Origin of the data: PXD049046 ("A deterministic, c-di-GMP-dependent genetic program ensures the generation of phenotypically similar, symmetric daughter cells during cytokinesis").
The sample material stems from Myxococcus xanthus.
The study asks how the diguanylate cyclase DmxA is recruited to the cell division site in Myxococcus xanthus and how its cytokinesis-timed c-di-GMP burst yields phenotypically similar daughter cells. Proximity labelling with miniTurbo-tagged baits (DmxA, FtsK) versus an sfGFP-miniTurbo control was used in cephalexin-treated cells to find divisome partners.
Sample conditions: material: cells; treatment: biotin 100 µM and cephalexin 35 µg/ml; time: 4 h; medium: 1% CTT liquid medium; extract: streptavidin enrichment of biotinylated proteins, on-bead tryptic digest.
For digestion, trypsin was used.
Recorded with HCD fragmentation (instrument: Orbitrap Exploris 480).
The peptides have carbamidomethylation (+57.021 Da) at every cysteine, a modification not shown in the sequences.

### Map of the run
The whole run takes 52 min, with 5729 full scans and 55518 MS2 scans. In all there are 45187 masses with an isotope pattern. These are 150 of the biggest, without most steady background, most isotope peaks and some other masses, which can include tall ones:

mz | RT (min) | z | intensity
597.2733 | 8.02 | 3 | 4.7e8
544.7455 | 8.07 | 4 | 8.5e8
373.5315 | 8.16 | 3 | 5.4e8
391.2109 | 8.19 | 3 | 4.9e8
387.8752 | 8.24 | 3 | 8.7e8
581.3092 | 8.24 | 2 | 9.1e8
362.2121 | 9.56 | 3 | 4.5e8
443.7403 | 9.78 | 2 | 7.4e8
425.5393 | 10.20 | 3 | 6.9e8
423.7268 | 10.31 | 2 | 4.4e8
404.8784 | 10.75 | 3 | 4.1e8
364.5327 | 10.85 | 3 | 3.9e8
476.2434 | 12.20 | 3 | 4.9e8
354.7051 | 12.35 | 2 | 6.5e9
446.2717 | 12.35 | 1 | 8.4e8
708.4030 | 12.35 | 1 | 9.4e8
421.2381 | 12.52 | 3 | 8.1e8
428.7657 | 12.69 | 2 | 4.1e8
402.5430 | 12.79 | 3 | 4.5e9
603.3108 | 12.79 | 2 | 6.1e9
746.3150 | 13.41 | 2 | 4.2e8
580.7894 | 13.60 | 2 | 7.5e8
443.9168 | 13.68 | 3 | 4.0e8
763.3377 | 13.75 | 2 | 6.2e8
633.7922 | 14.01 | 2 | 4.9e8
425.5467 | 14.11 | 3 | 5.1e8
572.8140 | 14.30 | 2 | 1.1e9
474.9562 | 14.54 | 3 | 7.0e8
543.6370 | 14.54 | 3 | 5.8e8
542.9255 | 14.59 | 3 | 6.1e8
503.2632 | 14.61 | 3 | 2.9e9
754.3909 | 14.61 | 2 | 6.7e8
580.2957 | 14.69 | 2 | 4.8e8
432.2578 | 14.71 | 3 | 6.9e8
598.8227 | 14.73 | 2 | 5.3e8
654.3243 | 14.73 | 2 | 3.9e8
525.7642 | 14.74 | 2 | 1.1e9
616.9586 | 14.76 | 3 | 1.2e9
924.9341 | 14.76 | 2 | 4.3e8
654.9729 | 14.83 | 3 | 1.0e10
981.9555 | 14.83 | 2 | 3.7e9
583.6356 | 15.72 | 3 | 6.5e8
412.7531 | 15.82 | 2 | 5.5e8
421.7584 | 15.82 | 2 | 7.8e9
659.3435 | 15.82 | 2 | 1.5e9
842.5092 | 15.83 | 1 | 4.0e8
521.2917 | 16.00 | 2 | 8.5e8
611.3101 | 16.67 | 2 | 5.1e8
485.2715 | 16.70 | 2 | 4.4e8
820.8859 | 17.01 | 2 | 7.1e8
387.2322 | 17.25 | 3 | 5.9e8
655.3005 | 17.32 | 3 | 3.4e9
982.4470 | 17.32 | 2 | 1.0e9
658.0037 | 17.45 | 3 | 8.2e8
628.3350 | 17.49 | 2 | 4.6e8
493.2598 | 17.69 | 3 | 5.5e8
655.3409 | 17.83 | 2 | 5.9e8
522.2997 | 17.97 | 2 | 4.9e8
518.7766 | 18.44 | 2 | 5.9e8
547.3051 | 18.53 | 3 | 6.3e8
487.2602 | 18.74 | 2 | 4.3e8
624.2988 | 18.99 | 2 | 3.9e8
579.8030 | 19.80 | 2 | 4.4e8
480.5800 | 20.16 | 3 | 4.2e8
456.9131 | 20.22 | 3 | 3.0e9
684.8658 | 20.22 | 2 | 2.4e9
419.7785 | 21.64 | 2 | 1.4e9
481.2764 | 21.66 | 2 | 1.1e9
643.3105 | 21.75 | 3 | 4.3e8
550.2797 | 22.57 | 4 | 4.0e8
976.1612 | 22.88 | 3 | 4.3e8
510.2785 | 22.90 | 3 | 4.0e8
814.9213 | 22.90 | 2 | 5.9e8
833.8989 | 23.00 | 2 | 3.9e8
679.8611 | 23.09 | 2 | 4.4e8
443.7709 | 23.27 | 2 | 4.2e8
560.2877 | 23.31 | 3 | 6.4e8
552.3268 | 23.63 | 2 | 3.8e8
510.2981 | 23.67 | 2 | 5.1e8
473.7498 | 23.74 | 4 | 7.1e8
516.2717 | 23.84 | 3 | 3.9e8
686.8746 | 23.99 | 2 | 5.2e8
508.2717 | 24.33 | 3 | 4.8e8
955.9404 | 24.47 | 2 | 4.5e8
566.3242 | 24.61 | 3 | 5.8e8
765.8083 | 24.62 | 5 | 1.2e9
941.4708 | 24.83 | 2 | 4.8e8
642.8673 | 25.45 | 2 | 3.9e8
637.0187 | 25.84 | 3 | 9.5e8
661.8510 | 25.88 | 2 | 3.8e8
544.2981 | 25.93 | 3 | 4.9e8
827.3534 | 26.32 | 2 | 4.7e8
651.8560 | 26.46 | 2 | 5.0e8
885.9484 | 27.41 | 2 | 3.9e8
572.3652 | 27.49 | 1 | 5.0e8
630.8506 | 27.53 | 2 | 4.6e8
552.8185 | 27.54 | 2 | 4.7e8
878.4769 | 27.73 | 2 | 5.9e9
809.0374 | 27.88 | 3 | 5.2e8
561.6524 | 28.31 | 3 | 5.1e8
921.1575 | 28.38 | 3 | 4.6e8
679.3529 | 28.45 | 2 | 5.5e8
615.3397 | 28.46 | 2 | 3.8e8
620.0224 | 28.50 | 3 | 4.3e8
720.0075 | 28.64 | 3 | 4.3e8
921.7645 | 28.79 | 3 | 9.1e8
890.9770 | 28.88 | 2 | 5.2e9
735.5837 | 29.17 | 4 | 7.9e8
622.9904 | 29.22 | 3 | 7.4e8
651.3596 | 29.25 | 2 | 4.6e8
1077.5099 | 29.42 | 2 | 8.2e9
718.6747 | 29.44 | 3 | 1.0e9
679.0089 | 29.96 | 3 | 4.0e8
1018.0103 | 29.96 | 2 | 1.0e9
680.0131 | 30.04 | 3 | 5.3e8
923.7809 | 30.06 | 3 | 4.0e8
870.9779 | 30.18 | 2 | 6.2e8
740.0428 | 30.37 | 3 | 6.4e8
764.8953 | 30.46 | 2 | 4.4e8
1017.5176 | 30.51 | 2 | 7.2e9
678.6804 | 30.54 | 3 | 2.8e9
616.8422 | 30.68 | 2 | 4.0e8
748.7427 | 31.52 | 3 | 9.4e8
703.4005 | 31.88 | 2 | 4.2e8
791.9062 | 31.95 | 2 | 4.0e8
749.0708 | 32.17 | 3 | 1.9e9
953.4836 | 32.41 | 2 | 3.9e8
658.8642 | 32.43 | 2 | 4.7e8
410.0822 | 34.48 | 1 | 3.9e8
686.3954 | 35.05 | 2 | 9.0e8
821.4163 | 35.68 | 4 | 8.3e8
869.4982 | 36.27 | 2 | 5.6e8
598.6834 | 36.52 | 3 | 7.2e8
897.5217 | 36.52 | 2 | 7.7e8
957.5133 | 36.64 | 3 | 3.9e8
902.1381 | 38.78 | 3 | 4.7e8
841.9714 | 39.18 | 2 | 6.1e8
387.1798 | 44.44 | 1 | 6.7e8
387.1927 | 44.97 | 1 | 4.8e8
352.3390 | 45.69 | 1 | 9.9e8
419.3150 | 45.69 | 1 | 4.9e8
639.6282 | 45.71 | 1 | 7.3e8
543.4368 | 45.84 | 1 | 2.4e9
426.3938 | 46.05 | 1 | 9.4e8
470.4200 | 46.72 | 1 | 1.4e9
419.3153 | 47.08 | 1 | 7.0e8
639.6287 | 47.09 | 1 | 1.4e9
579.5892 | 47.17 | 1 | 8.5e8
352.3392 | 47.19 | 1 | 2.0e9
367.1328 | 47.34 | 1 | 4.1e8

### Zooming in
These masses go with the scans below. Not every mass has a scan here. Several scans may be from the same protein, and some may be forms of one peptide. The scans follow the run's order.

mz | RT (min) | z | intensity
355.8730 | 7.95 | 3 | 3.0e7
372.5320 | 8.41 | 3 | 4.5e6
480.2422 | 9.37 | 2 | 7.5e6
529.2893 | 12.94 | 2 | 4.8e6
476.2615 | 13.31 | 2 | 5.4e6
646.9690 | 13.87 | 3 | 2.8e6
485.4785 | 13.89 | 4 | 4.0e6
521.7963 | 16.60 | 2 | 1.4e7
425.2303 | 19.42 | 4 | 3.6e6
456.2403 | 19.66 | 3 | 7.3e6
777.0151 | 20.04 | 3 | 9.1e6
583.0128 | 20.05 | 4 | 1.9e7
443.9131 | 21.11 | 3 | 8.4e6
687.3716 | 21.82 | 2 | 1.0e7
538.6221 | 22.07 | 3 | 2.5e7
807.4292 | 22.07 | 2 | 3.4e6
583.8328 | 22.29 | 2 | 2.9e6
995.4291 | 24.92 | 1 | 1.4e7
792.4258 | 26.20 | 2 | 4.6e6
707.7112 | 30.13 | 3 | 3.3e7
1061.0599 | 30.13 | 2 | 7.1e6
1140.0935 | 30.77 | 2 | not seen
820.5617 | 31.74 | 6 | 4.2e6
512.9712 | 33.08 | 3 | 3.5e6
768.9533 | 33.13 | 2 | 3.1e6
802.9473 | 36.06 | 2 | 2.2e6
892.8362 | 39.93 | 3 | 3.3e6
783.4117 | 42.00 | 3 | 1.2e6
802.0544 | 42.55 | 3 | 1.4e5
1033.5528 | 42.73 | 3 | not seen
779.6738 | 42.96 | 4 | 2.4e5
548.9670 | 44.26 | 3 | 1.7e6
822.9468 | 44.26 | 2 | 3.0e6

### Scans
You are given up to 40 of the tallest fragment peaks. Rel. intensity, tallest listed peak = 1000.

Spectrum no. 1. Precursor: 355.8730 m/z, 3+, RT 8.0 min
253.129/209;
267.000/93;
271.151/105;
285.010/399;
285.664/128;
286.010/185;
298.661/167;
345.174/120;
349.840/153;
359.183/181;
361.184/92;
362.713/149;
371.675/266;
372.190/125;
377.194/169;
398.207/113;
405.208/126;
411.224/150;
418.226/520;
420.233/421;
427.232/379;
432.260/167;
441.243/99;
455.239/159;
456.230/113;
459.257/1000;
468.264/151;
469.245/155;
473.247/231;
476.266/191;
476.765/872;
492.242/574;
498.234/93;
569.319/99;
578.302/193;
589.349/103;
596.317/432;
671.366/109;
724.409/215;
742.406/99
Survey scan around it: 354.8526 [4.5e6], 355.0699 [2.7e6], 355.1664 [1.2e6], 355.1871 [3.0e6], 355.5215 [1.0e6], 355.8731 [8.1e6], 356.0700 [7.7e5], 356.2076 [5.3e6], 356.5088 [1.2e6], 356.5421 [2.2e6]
Putative peptide: LVEKHPQSK, near certain, 99%
Source protein: Hypothetical adventurous gliding motility protein U (agmU, Q846S4)
Ions assigned: [(459.26, "y4"), (596.32, "y5"), (298.66, "y5^2+"), (724.41, "y6"), (362.71, "y6^2+"), (427.23, "y7^2+"), (476.77, "y8^2+"), (345.17, "y3-17"), (441.24, "y4-18"), (578.30, "y5-18"), (418.23, "y7-18^2+"), (589.35, "b5-18")]

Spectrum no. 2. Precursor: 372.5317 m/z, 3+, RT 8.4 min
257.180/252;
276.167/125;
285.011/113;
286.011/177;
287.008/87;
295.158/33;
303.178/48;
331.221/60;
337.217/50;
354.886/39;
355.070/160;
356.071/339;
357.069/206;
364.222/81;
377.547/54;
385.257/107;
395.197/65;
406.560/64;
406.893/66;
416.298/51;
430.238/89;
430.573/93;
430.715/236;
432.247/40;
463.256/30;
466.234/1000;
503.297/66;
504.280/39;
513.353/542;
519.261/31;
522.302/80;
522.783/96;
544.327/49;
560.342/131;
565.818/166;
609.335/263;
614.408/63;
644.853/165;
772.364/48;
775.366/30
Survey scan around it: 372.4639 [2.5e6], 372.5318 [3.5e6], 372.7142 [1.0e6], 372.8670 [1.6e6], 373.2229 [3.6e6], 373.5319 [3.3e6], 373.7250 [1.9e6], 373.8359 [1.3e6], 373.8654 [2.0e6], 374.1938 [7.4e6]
Putative peptide: ALAAAEEERR, near certain, 99%
Source protein: Endonuclease MutS2 (mutS2, Q1D4Q8)
Ions assigned: [(331.22, "y2"), (295.16, "y4^2+"), (395.20, "y6^2+"), (430.72, "y7^2+"), (466.23, "y8^2+"), (522.78, "y9^2+"), (772.36, "y6-17")]

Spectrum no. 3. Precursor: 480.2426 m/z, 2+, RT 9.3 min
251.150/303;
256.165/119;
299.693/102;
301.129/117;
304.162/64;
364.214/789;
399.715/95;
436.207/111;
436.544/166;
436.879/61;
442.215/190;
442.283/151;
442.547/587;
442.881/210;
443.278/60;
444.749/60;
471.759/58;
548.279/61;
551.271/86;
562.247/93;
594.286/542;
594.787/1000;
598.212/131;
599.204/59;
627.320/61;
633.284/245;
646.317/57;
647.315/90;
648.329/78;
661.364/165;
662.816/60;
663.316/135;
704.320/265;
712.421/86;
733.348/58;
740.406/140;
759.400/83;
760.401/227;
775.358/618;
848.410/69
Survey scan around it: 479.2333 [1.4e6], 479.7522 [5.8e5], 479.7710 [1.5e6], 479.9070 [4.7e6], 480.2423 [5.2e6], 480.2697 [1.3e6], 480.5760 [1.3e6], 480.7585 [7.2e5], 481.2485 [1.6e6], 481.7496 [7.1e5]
Putative peptide: ALAAAEEER, near certain, 99%
Source protein: Endonuclease MutS2 (mutS2, Q1D4Q8)
Ions assigned: [(304.16, "y2"), (562.25, "y4"), (633.28, "y5"), (704.32, "y6"), (775.36, "y7"), (256.17, "b3"), (436.21, "y8-17^2+")]

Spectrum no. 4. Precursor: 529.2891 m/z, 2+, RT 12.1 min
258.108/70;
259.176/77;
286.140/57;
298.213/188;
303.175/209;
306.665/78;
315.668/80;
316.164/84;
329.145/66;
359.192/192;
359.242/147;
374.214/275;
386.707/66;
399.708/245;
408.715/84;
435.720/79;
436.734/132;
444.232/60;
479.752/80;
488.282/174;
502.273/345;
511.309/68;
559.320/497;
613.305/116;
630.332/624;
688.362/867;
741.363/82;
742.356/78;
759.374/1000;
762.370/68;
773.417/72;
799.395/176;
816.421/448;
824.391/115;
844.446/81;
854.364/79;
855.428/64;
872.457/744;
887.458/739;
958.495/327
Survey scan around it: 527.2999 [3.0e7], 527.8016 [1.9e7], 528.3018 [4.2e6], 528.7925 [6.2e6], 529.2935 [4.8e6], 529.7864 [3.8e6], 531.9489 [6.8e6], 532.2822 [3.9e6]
Putative peptide: VAAQEAEALR, very likely, 90%
Source protein: Endonuclease MutS2 (mutS2, Q1D4Q8)
Ions assigned: [(359.24, "y3"), (488.28, "y4"), (559.32, "y5"), (688.36, "y6"), (816.42, "y7"), (408.72, "y7^2+"), (887.46, "y8"), (444.23, "y8^2+"), (958.50, "y9"), (479.75, "y9^2+"), (799.40, "y7-17"), (399.71, "y7-18^2+"), (435.72, "y8-17^2+"), (258.11, "internal-QE"), (329.15, "internal-AQE")]

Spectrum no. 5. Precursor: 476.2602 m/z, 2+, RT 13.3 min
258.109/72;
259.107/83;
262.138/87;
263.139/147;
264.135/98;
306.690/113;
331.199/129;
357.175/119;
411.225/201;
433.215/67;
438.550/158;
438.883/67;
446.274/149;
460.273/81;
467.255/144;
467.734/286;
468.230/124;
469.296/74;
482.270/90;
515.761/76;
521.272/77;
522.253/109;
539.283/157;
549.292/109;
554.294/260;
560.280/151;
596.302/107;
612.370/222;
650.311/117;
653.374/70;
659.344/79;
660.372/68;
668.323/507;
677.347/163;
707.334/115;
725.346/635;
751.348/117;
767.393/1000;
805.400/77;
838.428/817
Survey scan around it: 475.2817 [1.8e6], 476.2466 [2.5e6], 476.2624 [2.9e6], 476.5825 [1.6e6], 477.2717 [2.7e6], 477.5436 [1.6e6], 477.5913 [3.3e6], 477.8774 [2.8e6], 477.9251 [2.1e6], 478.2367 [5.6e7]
Putative peptide: LAVEQYTK, near certain, 99%
Source protein: Hypothetical adventurous gliding motility protein U (agmU, Q846S4)
Ions assigned: [(411.23, "y3"), (539.28, "y4"), (668.32, "y5"), (767.39, "y6"), (838.43, "y7"), (805.40, "b7"), (521.27, "y4-18"), (522.25, "y4-17"), (650.31, "y5-18"), (467.26, "precursor-18^2+"), (258.11, "internal-EQ"), (357.18, "internal-VEQ")]

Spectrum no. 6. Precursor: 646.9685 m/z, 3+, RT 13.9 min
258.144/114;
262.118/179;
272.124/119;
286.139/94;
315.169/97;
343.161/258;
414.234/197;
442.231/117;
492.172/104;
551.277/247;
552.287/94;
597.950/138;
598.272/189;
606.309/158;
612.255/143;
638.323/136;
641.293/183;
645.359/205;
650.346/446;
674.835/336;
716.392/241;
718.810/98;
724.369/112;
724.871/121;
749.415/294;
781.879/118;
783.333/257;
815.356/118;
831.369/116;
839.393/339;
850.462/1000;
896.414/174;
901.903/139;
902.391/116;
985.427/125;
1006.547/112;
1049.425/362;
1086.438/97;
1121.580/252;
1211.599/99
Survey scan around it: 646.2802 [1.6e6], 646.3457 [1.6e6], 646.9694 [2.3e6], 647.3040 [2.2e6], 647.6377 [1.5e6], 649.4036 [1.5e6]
Putative peptide: FNDDVHAASEHAAAEVQK, near certain, 99%
Source protein: Endonuclease MutS2 (mutS2, Q1D4Q8)
Ions assigned: [(645.36, "y6"), (716.39, "y7"), (1211.60, "y12"), (606.31, "y12^2+"), (674.84, "y13^2+"), (724.37, "y14^2+"), (781.88, "y15^2+"), (839.39, "y16^2+"), (896.41, "y17^2+"), (262.12, "b2"), (492.17, "b4"), (1086.44, "b10"), (612.26, "b11^2+"), (718.81, "b14^2+"), (783.33, "b15^2+"), (258.14, "y2-17"), (641.29, "precursor-17^3+"), (272.12, "internal-AAE"), (343.16, "internal-AAAE"), (724.87, "y14^2+ M+1")]

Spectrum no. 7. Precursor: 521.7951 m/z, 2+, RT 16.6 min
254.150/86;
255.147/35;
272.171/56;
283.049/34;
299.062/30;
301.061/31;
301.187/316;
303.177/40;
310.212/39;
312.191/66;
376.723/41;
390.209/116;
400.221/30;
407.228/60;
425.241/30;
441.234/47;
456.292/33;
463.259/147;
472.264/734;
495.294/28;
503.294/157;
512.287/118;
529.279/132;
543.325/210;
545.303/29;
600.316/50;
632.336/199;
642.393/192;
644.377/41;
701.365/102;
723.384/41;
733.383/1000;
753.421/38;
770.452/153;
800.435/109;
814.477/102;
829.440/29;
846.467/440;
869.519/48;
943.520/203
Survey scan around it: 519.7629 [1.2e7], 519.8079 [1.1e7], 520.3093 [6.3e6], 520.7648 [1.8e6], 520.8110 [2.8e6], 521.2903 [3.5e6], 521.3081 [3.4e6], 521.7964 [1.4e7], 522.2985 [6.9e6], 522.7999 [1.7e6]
Putative peptide: VPITELSGAR, very likely, 90%
Source protein: Endonuclease MutS2 (mutS2, Q1D4Q8)
Ions assigned: [(303.18, "y3"), (390.21, "y4"), (503.29, "y5"), (632.34, "y6"), (733.38, "y7"), (846.47, "y8"), (943.52, "y9"), (472.26, "y9^2+"), (310.21, "b3"), (829.44, "y8-17"), (463.26, "y9-18^2+"), (312.19, "internal-PIT"), (441.23, "internal-PITE")]
Likely interfering peptide: QLVTAPMPGK (2+, m/z 521.29): y3 301.19, y5 529.28, y6 600.32, y7 701.37, y8 800.44

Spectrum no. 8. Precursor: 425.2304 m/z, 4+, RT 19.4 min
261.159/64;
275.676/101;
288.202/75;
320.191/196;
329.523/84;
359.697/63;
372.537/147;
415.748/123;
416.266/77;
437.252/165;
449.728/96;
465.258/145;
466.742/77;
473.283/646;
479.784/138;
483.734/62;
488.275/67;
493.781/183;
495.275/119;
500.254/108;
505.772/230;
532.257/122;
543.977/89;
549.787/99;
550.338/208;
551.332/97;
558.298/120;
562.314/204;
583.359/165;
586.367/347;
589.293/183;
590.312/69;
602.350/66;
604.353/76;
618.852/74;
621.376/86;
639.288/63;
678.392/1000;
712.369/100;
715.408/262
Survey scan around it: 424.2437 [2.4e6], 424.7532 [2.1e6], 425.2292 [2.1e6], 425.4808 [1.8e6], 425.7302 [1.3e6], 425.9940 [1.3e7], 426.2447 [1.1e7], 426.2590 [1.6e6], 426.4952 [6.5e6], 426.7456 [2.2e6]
Putative peptide: TLSNLAVTWHNEGKK, very likely, 90%
Source protein: Hypothetical adventurous gliding motility protein U (agmU, Q846S4)
Ions assigned: [(712.37, "y6"), (449.73, "y7^2+"), (500.25, "y8^2+"), (549.79, "y9^2+"), (558.30, "y5-17")]
Likely interfering peptide: AKQHLIGTHEIGLQR (4+, m/z 425.99): b4 465.26, y4 473.28, y5 586.37, y6 715.41

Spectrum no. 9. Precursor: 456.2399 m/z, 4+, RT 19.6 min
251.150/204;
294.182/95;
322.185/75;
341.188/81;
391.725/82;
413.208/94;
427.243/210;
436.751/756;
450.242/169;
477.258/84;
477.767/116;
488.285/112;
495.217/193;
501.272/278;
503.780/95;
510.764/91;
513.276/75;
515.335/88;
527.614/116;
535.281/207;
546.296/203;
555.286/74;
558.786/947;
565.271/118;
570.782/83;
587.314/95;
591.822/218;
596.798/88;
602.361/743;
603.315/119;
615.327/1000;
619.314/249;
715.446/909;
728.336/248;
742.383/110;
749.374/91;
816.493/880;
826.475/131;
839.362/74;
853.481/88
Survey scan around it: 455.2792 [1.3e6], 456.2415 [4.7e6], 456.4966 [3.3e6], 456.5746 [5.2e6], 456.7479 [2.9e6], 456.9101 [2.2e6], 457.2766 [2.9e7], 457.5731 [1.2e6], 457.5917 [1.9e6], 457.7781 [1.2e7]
Putative peptide: KKEEVAPALQYDQFR, very likely, 90%
Source protein: Hypothetical adventurous gliding motility protein U (agmU, Q846S4)
Ions assigned: [(322.19, "y2"), (450.24, "y3"), (565.27, "y4"), (728.34, "y5"), (391.73, "b7^2+"), (853.48, "b8"), (427.24, "b8^2+"), (839.36, "y6-17"), (742.38, "b13-17^2+")]

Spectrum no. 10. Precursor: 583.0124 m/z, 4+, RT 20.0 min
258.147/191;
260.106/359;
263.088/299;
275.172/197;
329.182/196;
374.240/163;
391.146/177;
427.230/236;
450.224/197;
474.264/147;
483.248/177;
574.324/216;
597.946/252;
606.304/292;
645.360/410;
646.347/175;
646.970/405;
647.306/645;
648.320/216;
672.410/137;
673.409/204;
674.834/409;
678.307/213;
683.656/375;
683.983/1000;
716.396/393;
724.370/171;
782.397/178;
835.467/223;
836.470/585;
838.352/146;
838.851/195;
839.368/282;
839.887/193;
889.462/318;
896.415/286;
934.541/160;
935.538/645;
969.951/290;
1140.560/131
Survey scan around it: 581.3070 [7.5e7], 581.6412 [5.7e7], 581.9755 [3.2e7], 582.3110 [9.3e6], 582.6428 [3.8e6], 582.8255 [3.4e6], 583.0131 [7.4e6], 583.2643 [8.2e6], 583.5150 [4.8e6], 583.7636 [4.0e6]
Compared with scan 6, this peptide measures about 390.14 Da heavier. The peaks in common include scan 6's y6, y7, y12^2+, y13^2+, y14^2+ and y17^2+.
Putative peptide: MMQFNDDVHAASEHAAAEVQK, near certain, 99%
Source protein: Endonuclease MutS2 (mutS2, Q1D4Q8)
Ions assigned: [(275.17, "y2"), (374.24, "y3"), (574.32, "y5"), (645.36, "y6"), (716.40, "y7"), (427.23, "y8^2+"), (1140.56, "y11"), (606.30, "y12^2+"), (674.83, "y13^2+"), (450.22, "y13^3+"), (724.37, "y14^2+"), (483.25, "y14^3+"), (896.42, "y17^2+"), (597.95, "y17^3+"), (969.95, "y18^2+"), (646.97, "y18^3+"), (263.09, "b2"), (391.15, "b3"), (258.15, "y2-17"), (260.11, "internal-MQ"), (647.31, "y18^3+ M+1")]
Likely interfering peptide: TQVYGEVVLR (2+, m/z 582.32): b3 329.18, b6 678.31, y7 835.47, y8 934.54

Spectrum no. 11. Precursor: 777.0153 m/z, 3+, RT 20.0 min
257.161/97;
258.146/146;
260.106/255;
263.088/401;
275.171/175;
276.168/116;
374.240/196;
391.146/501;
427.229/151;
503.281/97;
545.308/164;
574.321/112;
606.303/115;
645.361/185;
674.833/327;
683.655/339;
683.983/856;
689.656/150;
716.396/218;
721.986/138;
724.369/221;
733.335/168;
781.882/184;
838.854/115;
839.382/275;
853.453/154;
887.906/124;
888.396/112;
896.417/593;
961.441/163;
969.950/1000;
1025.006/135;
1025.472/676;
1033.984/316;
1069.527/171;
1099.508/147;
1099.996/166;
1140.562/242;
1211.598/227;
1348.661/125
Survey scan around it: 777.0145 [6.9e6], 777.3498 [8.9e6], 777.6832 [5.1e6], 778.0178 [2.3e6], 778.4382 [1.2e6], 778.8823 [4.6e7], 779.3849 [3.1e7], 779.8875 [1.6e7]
Same neutral mass as scan 10, at another charge and at about the same time. Shared peaks include scan 10's y7, y8^2+, y11, y12^2+, y13^2+, y14^2+, y17^2+ and y18^2+.
Putative peptide: MMQFNDDVHAASEHAAAEVQK, near certain, 99%
Source protein: Endonuclease MutS2 (mutS2, Q1D4Q8)
Ions assigned: [(275.17, "y2"), (374.24, "y3"), (503.28, "y4"), (574.32, "y5"), (645.36, "y6"), (716.40, "y7"), (853.45, "y8"), (427.23, "y8^2+"), (1069.53, "y10"), (1140.56, "y11"), (1211.60, "y12"), (606.30, "y12^2+"), (1348.66, "y13"), (674.83, "y13^2+"), (724.37, "y14^2+"), (781.88, "y15^2+"), (896.42, "y17^2+"), (969.95, "y18^2+"), (1033.98, "y19^2+"), (689.66, "y19^3+"), (1099.51, "y20^2+"), (733.34, "y20^3+"), (263.09, "b2"), (391.15, "b3"), (257.16, "y2-18"), (258.15, "y2-17"), (887.91, "y17-17^2+"), (961.44, "y18-17^2+"), (1025.47, "y19-17^2+"), (260.11, "internal-MQ")]

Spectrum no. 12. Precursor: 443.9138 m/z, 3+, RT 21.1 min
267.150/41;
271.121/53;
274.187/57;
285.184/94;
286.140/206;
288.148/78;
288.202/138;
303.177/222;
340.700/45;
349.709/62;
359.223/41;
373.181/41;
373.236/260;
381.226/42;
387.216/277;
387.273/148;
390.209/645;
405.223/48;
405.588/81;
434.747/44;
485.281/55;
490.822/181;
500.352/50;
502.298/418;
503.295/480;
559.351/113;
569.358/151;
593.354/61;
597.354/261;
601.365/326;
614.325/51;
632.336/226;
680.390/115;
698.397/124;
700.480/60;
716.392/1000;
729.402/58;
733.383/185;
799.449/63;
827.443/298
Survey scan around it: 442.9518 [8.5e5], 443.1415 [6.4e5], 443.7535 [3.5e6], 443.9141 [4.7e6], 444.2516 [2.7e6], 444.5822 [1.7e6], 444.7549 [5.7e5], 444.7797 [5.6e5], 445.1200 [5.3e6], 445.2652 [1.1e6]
Relative to scan 7, this peptide measures about 287.14 Da heavier. Shared peaks include that scan's y3, y4, y5, y6 and y7. Shifted by that mass: scan 7's b3 to 597.35 (b5 here).
Putative peptide: MRVPITELSGAR, near certain, 99%
Source protein: Endonuclease MutS2 (mutS2, Q1D4Q8)
Ions assigned: [(303.18, "y3"), (390.21, "y4"), (503.30, "y5"), (632.34, "y6"), (733.38, "y7"), (288.15, "b2"), (387.22, "b3"), (597.35, "b5"), (698.40, "b6"), (827.44, "b7"), (373.18, "y4-17"), (485.28, "y5-18"), (614.33, "y6-18"), (271.12, "b2-17"), (680.39, "b6-18"), (340.70, "b6-18^2+"), (405.22, "b7-18^2+"), (359.22, "a3"), (569.36, "a5"), (799.45, "a7")]

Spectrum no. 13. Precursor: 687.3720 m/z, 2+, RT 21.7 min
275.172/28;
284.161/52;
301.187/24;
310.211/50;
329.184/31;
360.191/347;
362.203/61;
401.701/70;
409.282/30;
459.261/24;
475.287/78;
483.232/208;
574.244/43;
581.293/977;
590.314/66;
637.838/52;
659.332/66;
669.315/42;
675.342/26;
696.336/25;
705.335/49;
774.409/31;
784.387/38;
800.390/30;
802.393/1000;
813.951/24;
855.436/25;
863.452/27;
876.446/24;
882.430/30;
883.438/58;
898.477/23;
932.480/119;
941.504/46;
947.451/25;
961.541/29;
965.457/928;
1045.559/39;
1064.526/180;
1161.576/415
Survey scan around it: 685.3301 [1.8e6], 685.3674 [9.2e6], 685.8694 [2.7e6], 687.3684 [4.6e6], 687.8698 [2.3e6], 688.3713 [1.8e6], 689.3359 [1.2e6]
Putative peptide: VLPVYPDDLSQK, near certain, 99%
Source protein: NADH:ubiquinone reductase (non-electrogenic) (MXAN_1442, Q1DCC4)
Ions assigned: [(275.17, "y2"), (362.20, "y3"), (475.29, "y4"), (590.31, "y5"), (705.34, "y6"), (802.39, "y7"), (401.70, "y7^2+"), (965.46, "y8"), (483.23, "y8^2+"), (1064.53, "y9"), (1161.58, "y10"), (581.29, "y10^2+"), (637.84, "y11^2+"), (310.21, "b3"), (409.28, "b4"), (784.39, "y7-18"), (947.45, "y8-18"), (360.19, "internal-PVY")]
Likely interfering peptide: GTGLIGTVESGVQR (2+, m/z 687.37): b4 329.18, y6 675.34, y7 774.41, y9 932.48, y10 1045.56

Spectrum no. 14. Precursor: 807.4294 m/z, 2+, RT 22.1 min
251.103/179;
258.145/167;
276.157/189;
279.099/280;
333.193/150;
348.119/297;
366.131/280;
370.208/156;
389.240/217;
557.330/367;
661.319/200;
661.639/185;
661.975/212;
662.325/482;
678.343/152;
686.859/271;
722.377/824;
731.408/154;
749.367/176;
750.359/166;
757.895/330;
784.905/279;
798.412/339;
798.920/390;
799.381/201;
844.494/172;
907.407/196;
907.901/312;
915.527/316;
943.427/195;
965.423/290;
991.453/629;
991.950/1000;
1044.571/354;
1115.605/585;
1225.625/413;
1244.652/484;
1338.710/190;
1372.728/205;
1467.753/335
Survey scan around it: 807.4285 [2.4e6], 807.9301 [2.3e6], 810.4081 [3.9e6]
Compared with scan 4, this peptide measures about 556.28 Da heavier. Moved by the same mass: scan 4's y3 to 915.53 (y8 here), y4 to 1044.57 (y9 here), y5 to 1115.61 (y10 here), y6 to 1244.65 (y11 here), y7 to 1372.73 (y12 here).
Putative peptide: VAAQEAEALRADLEK, near certain, 99%
Source protein: Endonuclease MutS2 (mutS2, Q1D4Q8)
Ions assigned: [(276.16, "y2"), (389.24, "y3"), (731.41, "y6"), (844.49, "y7"), (915.53, "y8"), (1044.57, "y9"), (1115.61, "y10"), (1244.65, "y11"), (1372.73, "y12"), (686.86, "y12^2+"), (722.38, "y13^2+"), (757.90, "y14^2+"), (370.21, "b4"), (1225.63, "b12"), (1338.71, "b13"), (1467.75, "b14"), (258.15, "y2-18"), (678.34, "y12-17^2+"), (798.41, "precursor-18^2+"), (798.92, "precursor-17^2+")]

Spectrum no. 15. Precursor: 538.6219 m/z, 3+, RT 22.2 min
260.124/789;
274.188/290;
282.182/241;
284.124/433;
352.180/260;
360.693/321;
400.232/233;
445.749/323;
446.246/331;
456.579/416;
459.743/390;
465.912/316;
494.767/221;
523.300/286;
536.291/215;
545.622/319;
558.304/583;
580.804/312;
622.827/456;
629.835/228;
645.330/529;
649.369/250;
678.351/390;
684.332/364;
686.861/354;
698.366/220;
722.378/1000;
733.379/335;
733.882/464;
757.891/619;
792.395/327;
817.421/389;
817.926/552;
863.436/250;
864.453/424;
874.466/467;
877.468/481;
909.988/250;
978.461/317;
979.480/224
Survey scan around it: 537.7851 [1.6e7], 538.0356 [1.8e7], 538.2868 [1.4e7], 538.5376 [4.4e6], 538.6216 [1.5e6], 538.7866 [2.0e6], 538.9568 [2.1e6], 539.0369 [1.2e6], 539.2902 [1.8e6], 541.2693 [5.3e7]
The same neutral mass as scan 14, in a different charge state and at about the same time. The peaks in common include scan 14's y12^2+, y13^2+ and y14^2+.
Putative peptide: VAAQEAEALRADLEK, very likely, 90%
Source protein: Endonuclease MutS2 (mutS2, Q1D4Q8)
Ions assigned: [(558.30, "y10^2+"), (622.83, "y11^2+"), (686.86, "y12^2+"), (722.38, "y13^2+"), (757.89, "y14^2+"), (678.35, "y12-17^2+")]

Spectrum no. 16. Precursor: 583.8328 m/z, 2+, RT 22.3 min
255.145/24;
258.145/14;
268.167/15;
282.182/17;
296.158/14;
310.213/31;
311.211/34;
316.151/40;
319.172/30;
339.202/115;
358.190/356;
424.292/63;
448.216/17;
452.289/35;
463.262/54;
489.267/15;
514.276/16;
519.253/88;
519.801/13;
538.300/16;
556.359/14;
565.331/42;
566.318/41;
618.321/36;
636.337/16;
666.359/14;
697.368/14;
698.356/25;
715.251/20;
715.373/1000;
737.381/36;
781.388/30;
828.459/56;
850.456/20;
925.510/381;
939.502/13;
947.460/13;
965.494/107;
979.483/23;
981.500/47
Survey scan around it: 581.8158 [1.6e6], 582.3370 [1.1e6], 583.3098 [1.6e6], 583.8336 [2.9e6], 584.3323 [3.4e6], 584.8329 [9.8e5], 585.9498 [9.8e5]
Putative peptide: AGLPIPVAEGSR, near certain, 99%
Source protein: Endonuclease MutS2 (mutS2, Q1D4Q8)
Ions assigned: [(319.17, "y3"), (448.22, "y4"), (519.25, "y5"), (618.32, "y6"), (715.37, "y7"), (358.19, "y7^2+"), (828.46, "y8"), (925.51, "y9"), (463.26, "y9^2+"), (519.80, "y10^2+"), (339.20, "b4"), (452.29, "b5"), (697.37, "y7-18"), (311.21, "a4"), (424.29, "a5"), (268.17, "internal-GLP"), (310.21, "internal-IPV")]

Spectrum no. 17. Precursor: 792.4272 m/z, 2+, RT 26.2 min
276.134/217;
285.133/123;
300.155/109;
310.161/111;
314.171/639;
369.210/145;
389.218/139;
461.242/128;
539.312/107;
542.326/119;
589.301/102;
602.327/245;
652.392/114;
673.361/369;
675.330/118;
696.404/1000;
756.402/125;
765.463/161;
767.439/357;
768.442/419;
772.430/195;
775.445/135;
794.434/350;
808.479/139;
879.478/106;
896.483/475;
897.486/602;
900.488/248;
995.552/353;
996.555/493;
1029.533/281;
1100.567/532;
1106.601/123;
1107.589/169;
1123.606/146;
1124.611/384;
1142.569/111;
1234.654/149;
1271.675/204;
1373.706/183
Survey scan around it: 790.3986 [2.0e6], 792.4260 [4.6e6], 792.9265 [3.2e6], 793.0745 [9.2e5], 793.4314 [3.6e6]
Putative peptide: AELFQVEAPGPANLK, near certain, 99%
Source protein: Endonuclease MutS2 (mutS2, Q1D4Q8)
Ions assigned: [(542.33, "y5"), (696.40, "y7"), (767.44, "y8"), (896.48, "y9"), (995.55, "y10"), (1123.61, "y11"), (314.17, "b3"), (461.24, "b4"), (589.30, "b5"), (300.16, "internal-VEA"), (389.22, "internal-LFQ")]

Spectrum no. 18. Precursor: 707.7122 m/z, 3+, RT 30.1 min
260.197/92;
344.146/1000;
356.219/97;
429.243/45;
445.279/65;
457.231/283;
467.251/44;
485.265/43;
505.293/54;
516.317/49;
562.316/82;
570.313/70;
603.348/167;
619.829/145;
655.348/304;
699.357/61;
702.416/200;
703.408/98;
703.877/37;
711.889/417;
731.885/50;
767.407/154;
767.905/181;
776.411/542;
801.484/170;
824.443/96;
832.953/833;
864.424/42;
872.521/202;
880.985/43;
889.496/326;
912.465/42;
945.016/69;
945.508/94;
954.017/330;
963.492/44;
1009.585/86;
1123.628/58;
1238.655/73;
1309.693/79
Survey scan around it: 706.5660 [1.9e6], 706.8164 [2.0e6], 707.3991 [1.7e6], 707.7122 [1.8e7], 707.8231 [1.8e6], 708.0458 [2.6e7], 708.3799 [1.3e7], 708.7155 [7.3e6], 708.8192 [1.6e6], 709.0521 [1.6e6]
Putative peptide: DVEILELADNHAVVSAGGALK, near certain, 99%
Source protein: Endonuclease MutS2 (mutS2, Q1D4Q8)
Ions assigned: [(260.20, "y2"), (445.28, "y5"), (516.32, "y6"), (603.35, "y7"), (702.42, "y8"), (801.48, "y9"), (872.52, "y10"), (1009.59, "y11"), (505.29, "y11^2+"), (1123.63, "y12"), (562.32, "y12^2+"), (1238.66, "y13"), (619.83, "y13^2+"), (1309.69, "y14"), (655.35, "y14^2+"), (711.89, "y15^2+"), (776.41, "y16^2+"), (832.95, "y17^2+"), (889.50, "y18^2+"), (954.02, "y19^2+"), (344.15, "b3"), (457.23, "b4"), (570.31, "b5"), (699.36, "b6"), (767.41, "y16-18^2+"), (767.91, "y16-17^2+"), (824.44, "y17-17^2+"), (880.99, "y18-17^2+"), (945.02, "y19-18^2+"), (945.51, "y19-17^2+"), (356.22, "internal-EIL"), (485.27, "internal-EILE")]

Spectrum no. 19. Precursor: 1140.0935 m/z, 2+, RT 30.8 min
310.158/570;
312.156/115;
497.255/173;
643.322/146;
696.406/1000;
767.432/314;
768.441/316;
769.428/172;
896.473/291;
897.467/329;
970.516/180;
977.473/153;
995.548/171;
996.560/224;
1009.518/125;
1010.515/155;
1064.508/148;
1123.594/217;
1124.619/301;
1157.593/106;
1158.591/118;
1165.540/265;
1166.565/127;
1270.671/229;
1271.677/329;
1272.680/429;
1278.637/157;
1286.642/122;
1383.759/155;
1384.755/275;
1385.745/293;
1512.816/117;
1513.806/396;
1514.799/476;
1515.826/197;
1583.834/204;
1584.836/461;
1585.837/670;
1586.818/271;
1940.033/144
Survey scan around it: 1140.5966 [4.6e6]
Against scan 17, this peptide measures about 695.33 Da heavier. The peaks in common include scan 17's y7, y8, y9, y10 and y11. Shifted by that mass: that scan's b3 to 1009.52 (b8 here).
Putative peptide: AQAAK(bio)AELFQVEAPGPANLK, very likely, 90%
Source protein: Endonuclease MutS2 (mutS2, Q1D4Q8)
Ions assigned: [(696.41, "y7"), (767.43, "y8"), (896.47, "y9"), (995.55, "y10"), (1123.59, "y11"), (1270.67, "y12"), (1383.76, "y13"), (1512.82, "y14"), (1583.83, "y15"), (1009.52, "b8"), (1010.52, "b18^2+"), (497.26, "internal-AAK(bio)"), (1271.68, "y12 M+1"), (1272.68, "y12 M+2")]

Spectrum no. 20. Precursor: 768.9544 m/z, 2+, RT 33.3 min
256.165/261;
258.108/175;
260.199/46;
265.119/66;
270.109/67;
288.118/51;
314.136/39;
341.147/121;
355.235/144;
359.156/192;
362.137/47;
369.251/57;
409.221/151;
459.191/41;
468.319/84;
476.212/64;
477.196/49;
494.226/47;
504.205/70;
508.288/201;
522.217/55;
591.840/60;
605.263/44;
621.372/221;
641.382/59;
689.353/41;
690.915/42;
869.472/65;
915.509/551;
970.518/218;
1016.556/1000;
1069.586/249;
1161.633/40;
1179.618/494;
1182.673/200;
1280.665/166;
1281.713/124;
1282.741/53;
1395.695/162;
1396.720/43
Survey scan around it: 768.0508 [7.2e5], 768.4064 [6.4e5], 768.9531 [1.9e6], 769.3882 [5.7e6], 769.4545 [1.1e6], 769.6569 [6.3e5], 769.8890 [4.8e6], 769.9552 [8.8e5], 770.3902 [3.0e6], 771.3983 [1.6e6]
Putative peptide: GVVVLVTTHLEELK, near certain, 99%
Source protein: Endonuclease MutS2 (mutS2, Q1D4Q8)
Ions assigned: [(260.20, "y2"), (869.47, "y7"), (970.52, "y8"), (1069.59, "y9"), (1182.67, "y10"), (591.84, "y10^2+"), (641.38, "y11^2+"), (690.92, "y12^2+"), (256.17, "b3"), (355.24, "b4"), (468.32, "b5")]
Likely interfering peptide: AADTYTFFIVYAR (2+, m/z 769.39): b3 258.11, b4 359.16, y3 409.22, y4 508.29, b5 522.22, y5 621.37, y7 915.51, y8 1016.56, y9 1179.62, y10 1280.67, y11 1395.70

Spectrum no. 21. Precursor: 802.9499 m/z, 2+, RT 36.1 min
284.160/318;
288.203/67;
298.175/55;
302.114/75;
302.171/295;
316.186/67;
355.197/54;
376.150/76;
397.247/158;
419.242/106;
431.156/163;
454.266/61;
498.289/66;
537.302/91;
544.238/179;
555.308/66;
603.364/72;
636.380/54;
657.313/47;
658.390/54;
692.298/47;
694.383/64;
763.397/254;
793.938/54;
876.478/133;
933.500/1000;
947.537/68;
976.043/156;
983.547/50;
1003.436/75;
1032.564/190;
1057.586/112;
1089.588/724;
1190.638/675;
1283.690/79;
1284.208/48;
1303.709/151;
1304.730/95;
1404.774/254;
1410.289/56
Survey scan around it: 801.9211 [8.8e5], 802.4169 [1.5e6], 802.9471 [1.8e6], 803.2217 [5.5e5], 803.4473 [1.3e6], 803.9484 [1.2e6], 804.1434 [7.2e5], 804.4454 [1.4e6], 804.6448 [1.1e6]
Putative peptide: TVTLTGVGLCALMLR, near certain, 99%
Source protein: Endonuclease MutS2 (mutS2, Q1D4Q8)
Ions assigned: [(288.20, "y2"), (419.24, "y3"), (603.36, "y5"), (763.40, "y6"), (876.48, "y7"), (933.50, "y8"), (1032.56, "y9"), (1089.59, "y10"), (1190.64, "y11"), (1303.71, "y12"), (1404.77, "y13"), (302.17, "b3"), (284.16, "b3-18"), (397.25, "b4-18"), (498.29, "b5-18"), (555.31, "b6-18"), (793.94, "precursor-18^2+"), (298.18, "internal-TLT-18"), (316.19, "internal-TLT")]

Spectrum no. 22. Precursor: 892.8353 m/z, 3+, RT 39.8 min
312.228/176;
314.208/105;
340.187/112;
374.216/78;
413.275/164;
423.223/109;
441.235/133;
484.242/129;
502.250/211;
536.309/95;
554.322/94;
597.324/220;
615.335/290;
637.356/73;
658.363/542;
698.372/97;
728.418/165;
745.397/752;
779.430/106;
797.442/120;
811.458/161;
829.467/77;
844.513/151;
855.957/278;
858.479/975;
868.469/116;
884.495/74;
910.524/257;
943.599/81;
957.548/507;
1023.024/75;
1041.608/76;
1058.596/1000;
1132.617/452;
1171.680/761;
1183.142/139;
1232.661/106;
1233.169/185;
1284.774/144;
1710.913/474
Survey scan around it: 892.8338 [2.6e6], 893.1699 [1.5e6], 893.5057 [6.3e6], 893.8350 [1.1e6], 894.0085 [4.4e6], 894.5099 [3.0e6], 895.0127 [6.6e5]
Putative peptide: VLVTPELTIPGHDDVFVVGDLSLLK, very likely, 90%
Source protein: NADH:ubiquinone reductase (non-electrogenic) (MXAN_1442, Q1DCC4)
Ions assigned: [(844.51, "y8"), (943.60, "y9"), (1710.91, "y16"), (855.96, "y16^2+"), (1132.62, "y21^2+"), (1183.14, "y22^2+"), (1232.66, "y23^2+"), (312.23, "b3"), (413.28, "b4"), (728.42, "y7-17"), (314.21, "internal-LVT"), (340.19, "internal-PEL"), (441.24, "internal-TPEL"), (554.32, "internal-PELTI"), (1233.17, "y23^2+ M+1")]
Likely interfering peptide: AITDTLLTVLSGNLQAR (2+, m/z 893.50): y3 374.22, b5 502.25, b6 615.34, y6 658.36, y7 745.40, b8 829.47, y8 858.48, y9 957.55, y10 1058.60, y11 1171.68

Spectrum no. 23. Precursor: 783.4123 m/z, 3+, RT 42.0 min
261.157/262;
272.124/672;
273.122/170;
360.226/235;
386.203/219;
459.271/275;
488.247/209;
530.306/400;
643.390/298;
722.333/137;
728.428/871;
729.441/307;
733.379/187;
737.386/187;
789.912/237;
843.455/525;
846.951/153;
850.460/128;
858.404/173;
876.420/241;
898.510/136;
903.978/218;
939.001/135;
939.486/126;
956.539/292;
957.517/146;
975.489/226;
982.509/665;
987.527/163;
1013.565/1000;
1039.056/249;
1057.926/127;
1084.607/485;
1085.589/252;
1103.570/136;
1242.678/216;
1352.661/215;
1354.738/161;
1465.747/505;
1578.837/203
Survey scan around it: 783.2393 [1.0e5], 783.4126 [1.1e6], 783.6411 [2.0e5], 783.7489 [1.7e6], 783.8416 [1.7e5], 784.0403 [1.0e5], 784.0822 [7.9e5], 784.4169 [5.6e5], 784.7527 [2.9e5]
Putative peptide: AAEISANLILDSYHLLQDYAK, near certain, 99%
Source protein: Hypothetical adventurous gliding motility protein U (agmU, Q846S4)
Ions assigned: [(737.39, "y6"), (850.46, "y7"), (987.53, "y8"), (1352.66, "y11"), (1465.75, "y12"), (733.38, "y12^2+"), (1578.84, "y13"), (789.91, "y13^2+"), (939.00, "y16^2+"), (982.51, "y17^2+"), (1039.06, "y18^2+"), (1103.57, "y19^2+"), (272.12, "b3"), (975.49, "b18-18^2+"), (273.12, "internal-SAN"), (386.20, "internal-ISAN")]

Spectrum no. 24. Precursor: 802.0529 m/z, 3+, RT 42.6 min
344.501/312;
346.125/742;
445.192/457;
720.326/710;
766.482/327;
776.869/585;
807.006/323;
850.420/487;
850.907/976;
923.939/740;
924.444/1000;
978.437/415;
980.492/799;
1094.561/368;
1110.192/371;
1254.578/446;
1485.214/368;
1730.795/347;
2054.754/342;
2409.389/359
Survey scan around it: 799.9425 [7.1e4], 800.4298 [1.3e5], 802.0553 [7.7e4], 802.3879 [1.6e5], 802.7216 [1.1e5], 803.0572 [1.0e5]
Putative peptide: TDEVLFFLGQYLMEDGQDRK, very likely, 90%
Source protein: Hypothetical adventurous gliding motility protein U (agmU, Q846S4)
Ions assigned: [(978.44, "y8"), (1254.58, "y10"), (720.33, "y12^2+"), (776.87, "y13^2+"), (850.42, "y14^2+"), (923.94, "y15^2+"), (980.49, "y16^2+"), (1094.56, "y18^2+"), (346.13, "b3"), (445.19, "b4"), (924.44, "y15^2+ M+1")]

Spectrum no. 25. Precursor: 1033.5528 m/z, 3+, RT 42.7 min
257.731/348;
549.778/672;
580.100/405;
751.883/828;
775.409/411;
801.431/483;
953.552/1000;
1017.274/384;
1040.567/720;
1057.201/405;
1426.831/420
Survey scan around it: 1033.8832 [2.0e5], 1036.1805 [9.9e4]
Putative peptide: (pyro)-QNHHLFQPLLYQVATATLSPSEIAAPLR, toss-up, 60%
Source protein: NADH:ubiquinone reductase (non-electrogenic) (MXAN_1442, Q1DCC4), if the peptide is right
Ions assigned: [(953.55, "y9"), (1040.57, "y10"), (549.78, "b9^2+"), (751.88, "b12^2+"), (801.43, "b13^2+")]

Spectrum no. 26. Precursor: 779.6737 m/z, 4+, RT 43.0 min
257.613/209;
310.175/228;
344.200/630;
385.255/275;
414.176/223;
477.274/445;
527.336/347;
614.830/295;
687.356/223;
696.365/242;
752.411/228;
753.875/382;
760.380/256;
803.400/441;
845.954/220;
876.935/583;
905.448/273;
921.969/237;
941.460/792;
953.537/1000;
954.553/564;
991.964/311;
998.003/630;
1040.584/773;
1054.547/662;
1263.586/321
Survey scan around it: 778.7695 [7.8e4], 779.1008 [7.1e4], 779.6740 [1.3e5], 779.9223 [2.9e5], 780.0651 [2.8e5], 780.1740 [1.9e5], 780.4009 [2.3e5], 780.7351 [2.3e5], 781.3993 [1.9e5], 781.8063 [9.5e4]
Putative peptide: QNHHLFQPLLYQVATATLSPSEIAAPLR, very likely, 90%
Source protein: NADH:ubiquinone reductase (non-electrogenic) (MXAN_1442, Q1DCC4)
Ions assigned: [(385.26, "y3"), (527.34, "y5"), (953.54, "y9"), (477.27, "y9^2+"), (1040.58, "y10"), (905.45, "b7"), (614.83, "b10^2+"), (696.37, "b11^2+"), (760.38, "b12^2+"), (687.36, "b11-18^2+")]

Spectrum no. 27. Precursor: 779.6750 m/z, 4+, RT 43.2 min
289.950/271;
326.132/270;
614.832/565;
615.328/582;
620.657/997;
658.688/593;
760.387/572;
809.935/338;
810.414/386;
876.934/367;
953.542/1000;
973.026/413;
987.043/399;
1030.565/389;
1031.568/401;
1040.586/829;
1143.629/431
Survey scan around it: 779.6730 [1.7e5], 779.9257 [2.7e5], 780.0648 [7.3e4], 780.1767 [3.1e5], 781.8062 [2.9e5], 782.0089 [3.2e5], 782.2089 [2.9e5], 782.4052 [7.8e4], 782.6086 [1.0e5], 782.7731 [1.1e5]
The same precursor as scan 26 and at about the same time. Shared peaks include that scan's b10^2+, b12^2+, y9 and y10.
Putative peptide: QNHHLFQPLLYQVATATLSPSEIAAPLR, toss-up, 60%
Source protein: NADH:ubiquinone reductase (non-electrogenic) (MXAN_1442, Q1DCC4), if the peptide is right
Ions assigned: [(953.54, "y9"), (1040.59, "y10"), (614.83, "b10^2+"), (760.39, "b12^2+"), (809.94, "b13^2+"), (973.03, "b17-18^2+"), (615.33, "b10^2+ M+1")]

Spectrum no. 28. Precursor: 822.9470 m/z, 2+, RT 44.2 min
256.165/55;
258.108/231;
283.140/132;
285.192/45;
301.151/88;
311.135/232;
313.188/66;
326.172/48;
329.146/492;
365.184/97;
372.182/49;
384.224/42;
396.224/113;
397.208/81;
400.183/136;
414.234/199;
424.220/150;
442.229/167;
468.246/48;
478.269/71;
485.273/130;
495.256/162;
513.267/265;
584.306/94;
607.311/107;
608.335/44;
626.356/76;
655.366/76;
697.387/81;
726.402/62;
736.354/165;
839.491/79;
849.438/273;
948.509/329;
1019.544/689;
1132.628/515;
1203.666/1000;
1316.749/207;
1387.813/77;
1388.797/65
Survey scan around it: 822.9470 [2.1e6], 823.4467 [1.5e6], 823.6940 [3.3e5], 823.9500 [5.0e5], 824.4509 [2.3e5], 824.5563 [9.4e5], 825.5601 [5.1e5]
Putative peptide: EGAAIAIAVLEELMSK, near certain, 99%
Source protein: Endonuclease MutS2 (mutS2, Q1D4Q8)
Ions assigned: [(365.18, "y3"), (478.27, "y4"), (607.31, "y5"), (736.35, "y6"), (849.44, "y7"), (948.51, "y8"), (1019.54, "y9"), (1132.63, "y10"), (1203.67, "y11"), (1316.75, "y12"), (258.11, "b3"), (329.15, "b4"), (442.23, "b5"), (513.27, "b6"), (626.36, "b7"), (697.39, "b8"), (311.14, "b4-18"), (424.22, "b5-18"), (495.26, "b6-18"), (608.34, "b7-18"), (301.15, "a4"), (414.23, "a5"), (485.27, "a6"), (256.17, "internal-AAI"), (313.19, "internal-GAAI")]

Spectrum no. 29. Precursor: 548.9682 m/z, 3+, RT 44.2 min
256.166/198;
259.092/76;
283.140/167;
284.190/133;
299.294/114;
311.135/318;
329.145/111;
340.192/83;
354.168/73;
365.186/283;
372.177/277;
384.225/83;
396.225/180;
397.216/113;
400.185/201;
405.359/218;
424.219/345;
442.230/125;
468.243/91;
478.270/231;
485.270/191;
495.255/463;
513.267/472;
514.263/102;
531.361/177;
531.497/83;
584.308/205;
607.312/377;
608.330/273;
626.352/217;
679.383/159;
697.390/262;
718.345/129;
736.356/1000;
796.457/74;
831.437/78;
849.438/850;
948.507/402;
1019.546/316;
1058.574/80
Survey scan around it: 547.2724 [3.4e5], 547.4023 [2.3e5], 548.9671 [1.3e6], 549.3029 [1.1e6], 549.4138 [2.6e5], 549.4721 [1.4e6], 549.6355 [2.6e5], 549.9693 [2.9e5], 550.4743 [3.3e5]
Same neutral mass as scan 28, at another charge and at about the same time. The peaks in common include scan 28's b8, y3, y4, y5, y6, y7, y8 and y9.
Putative peptide: EGAAIAIAVLEELMSK, near certain, 99%
Source protein: Endonuclease MutS2 (mutS2, Q1D4Q8)
Ions assigned: [(365.19, "y3"), (478.27, "y4"), (607.31, "y5"), (736.36, "y6"), (849.44, "y7"), (948.51, "y8"), (1019.55, "y9"), (329.15, "b4"), (442.23, "b5"), (513.27, "b6"), (626.35, "b7"), (697.39, "b8"), (796.46, "b9"), (718.35, "y6-18"), (831.44, "y7-18"), (311.14, "b4-18"), (424.22, "b5-18"), (495.26, "b6-18"), (679.38, "b8-18"), (485.27, "a6"), (256.17, "internal-AAI"), (259.09, "internal-EE"), (354.17, "internal-LEE-18"), (372.18, "internal-LEE")]

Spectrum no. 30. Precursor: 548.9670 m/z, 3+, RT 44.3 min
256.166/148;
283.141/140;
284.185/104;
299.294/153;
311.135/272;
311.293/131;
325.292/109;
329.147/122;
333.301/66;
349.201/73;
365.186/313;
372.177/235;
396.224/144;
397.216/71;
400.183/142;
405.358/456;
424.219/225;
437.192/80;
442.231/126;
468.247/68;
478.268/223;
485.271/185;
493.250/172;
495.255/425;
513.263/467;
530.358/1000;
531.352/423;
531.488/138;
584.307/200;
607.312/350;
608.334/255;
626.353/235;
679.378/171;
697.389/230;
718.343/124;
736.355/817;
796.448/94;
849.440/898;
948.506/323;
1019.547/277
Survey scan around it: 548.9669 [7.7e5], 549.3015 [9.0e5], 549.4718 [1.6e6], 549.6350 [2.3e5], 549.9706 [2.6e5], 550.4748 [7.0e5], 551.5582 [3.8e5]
The same neutral mass as scan 28, in a different charge state and at about the same time. Recurring here: scan 28's b8, y3, y4, y5, y6, y7, y8 and y9.
Putative peptide: EGAAIAIAVLEELMSK, near certain, 99%
Source protein: Endonuclease MutS2 (mutS2, Q1D4Q8)
Ions assigned: [(365.19, "y3"), (478.27, "y4"), (607.31, "y5"), (736.36, "y6"), (849.44, "y7"), (948.51, "y8"), (1019.55, "y9"), (329.15, "b4"), (442.23, "b5"), (513.26, "b6"), (626.35, "b7"), (697.39, "b8"), (796.45, "b9"), (718.34, "y6-18"), (311.14, "b4-18"), (424.22, "b5-18"), (495.26, "b6-18"), (608.33, "b7-18"), (679.38, "b8-18"), (485.27, "a6"), (256.17, "internal-AAI"), (372.18, "internal-LEE")]

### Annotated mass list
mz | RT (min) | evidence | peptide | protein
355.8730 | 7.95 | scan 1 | LVEKHPQSK | agmU
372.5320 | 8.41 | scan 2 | ALAAAEEERR | mutS2
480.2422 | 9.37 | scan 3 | ALAAAEEER | mutS2
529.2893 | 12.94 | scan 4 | VAAQEAEALR | mutS2
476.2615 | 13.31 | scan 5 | LAVEQYTK | agmU
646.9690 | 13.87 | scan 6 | FNDDVHAASEHAAAEVQK | mutS2
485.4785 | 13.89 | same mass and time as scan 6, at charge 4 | FNDDVHAASEHAAAEVQK | mutS2
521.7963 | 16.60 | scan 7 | VPITELSGAR | mutS2
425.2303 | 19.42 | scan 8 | TLSNLAVTWHNEGKK | agmU
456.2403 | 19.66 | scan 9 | KKEEVAPALQYDQFR | agmU
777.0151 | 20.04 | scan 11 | MMQFNDDVHAASEHAAAEVQK | mutS2
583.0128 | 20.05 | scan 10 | MMQFNDDVHAASEHAAAEVQK | mutS2
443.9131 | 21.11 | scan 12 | MRVPITELSGAR | mutS2
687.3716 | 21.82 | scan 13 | VLPVYPDDLSQK | NADH:ubiquinone reductase (non-electrogenic) (Q1DCC4)
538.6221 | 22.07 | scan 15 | VAAQEAEALRADLEK | mutS2
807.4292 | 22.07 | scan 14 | VAAQEAEALRADLEK | mutS2
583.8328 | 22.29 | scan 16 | AGLPIPVAEGSR | mutS2
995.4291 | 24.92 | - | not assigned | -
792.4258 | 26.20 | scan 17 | AELFQVEAPGPANLK | mutS2
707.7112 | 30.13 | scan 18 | DVEILELADNHAVVSAGGALK | mutS2
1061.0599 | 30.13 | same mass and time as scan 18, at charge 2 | DVEILELADNHAVVSAGGALK | mutS2
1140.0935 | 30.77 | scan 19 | AQAAK(bio)AELFQVEAPGPANLK | mutS2
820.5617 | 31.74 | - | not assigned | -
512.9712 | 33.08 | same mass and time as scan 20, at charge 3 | GVVVLVTTHLEELK | mutS2
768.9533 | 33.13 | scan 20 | GVVVLVTTHLEELK | mutS2
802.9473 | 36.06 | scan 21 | TVTLTGVGLCALMLR | mutS2
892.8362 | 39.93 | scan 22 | VLVTPELTIPGHDDVFVVGDLSLLK | NADH:ubiquinone reductase (non-electrogenic) (Q1DCC4)
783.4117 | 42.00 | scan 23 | AAEISANLILDSYHLLQDYAK | agmU
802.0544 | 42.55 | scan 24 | TDEVLFFLGQYLMEDGQDRK | agmU
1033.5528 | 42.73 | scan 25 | (pyro)-QNHHLFQPLLYQVATATLSPSEIAAPLR (uncertain) | NADH:ubiquinone reductase (non-electrogenic) (Q1DCC4), if the peptide is right
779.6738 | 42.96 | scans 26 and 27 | QNHHLFQPLLYQVATATLSPSEIAAPLR | NADH:ubiquinone reductase (non-electrogenic) (Q1DCC4)
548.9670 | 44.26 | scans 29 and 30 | EGAAIAIAVLEELMSK | mutS2
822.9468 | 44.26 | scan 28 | EGAAIAIAVLEELMSK | mutS2

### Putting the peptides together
- Scans 1, 5, 8, 9, 23 and 24: 6 peptides of Hypothetical adventurous gliding motility protein U (agmU, Q846S4). These scans cover residues 77-91, 183-190, 201-220, 228-236, 462-476 and 662-682 of its 1219 residues.
- Scans 2, 3, 4, 6, 7, 10, 11, 12, 14, 15, 16, 17, 18, 19, 20, 21, 28, 29 and 30: 15 peptides of Endonuclease MutS2 (mutS2, Q1D4Q8). These scans cover residues 345-371, 428-457, 525-534, 545-559, 572-592, 624-643 and 656-688 of its 801 residues.
- Scans 13, 22 and 26: 3 peptides of NADH:ubiquinone reductase (non-electrogenic) (MXAN_1442, Q1DCC4). These scans cover residues 42-69, 211-222 and 285-309 of its 461 residues. Scans 25 and 27 may belong here too.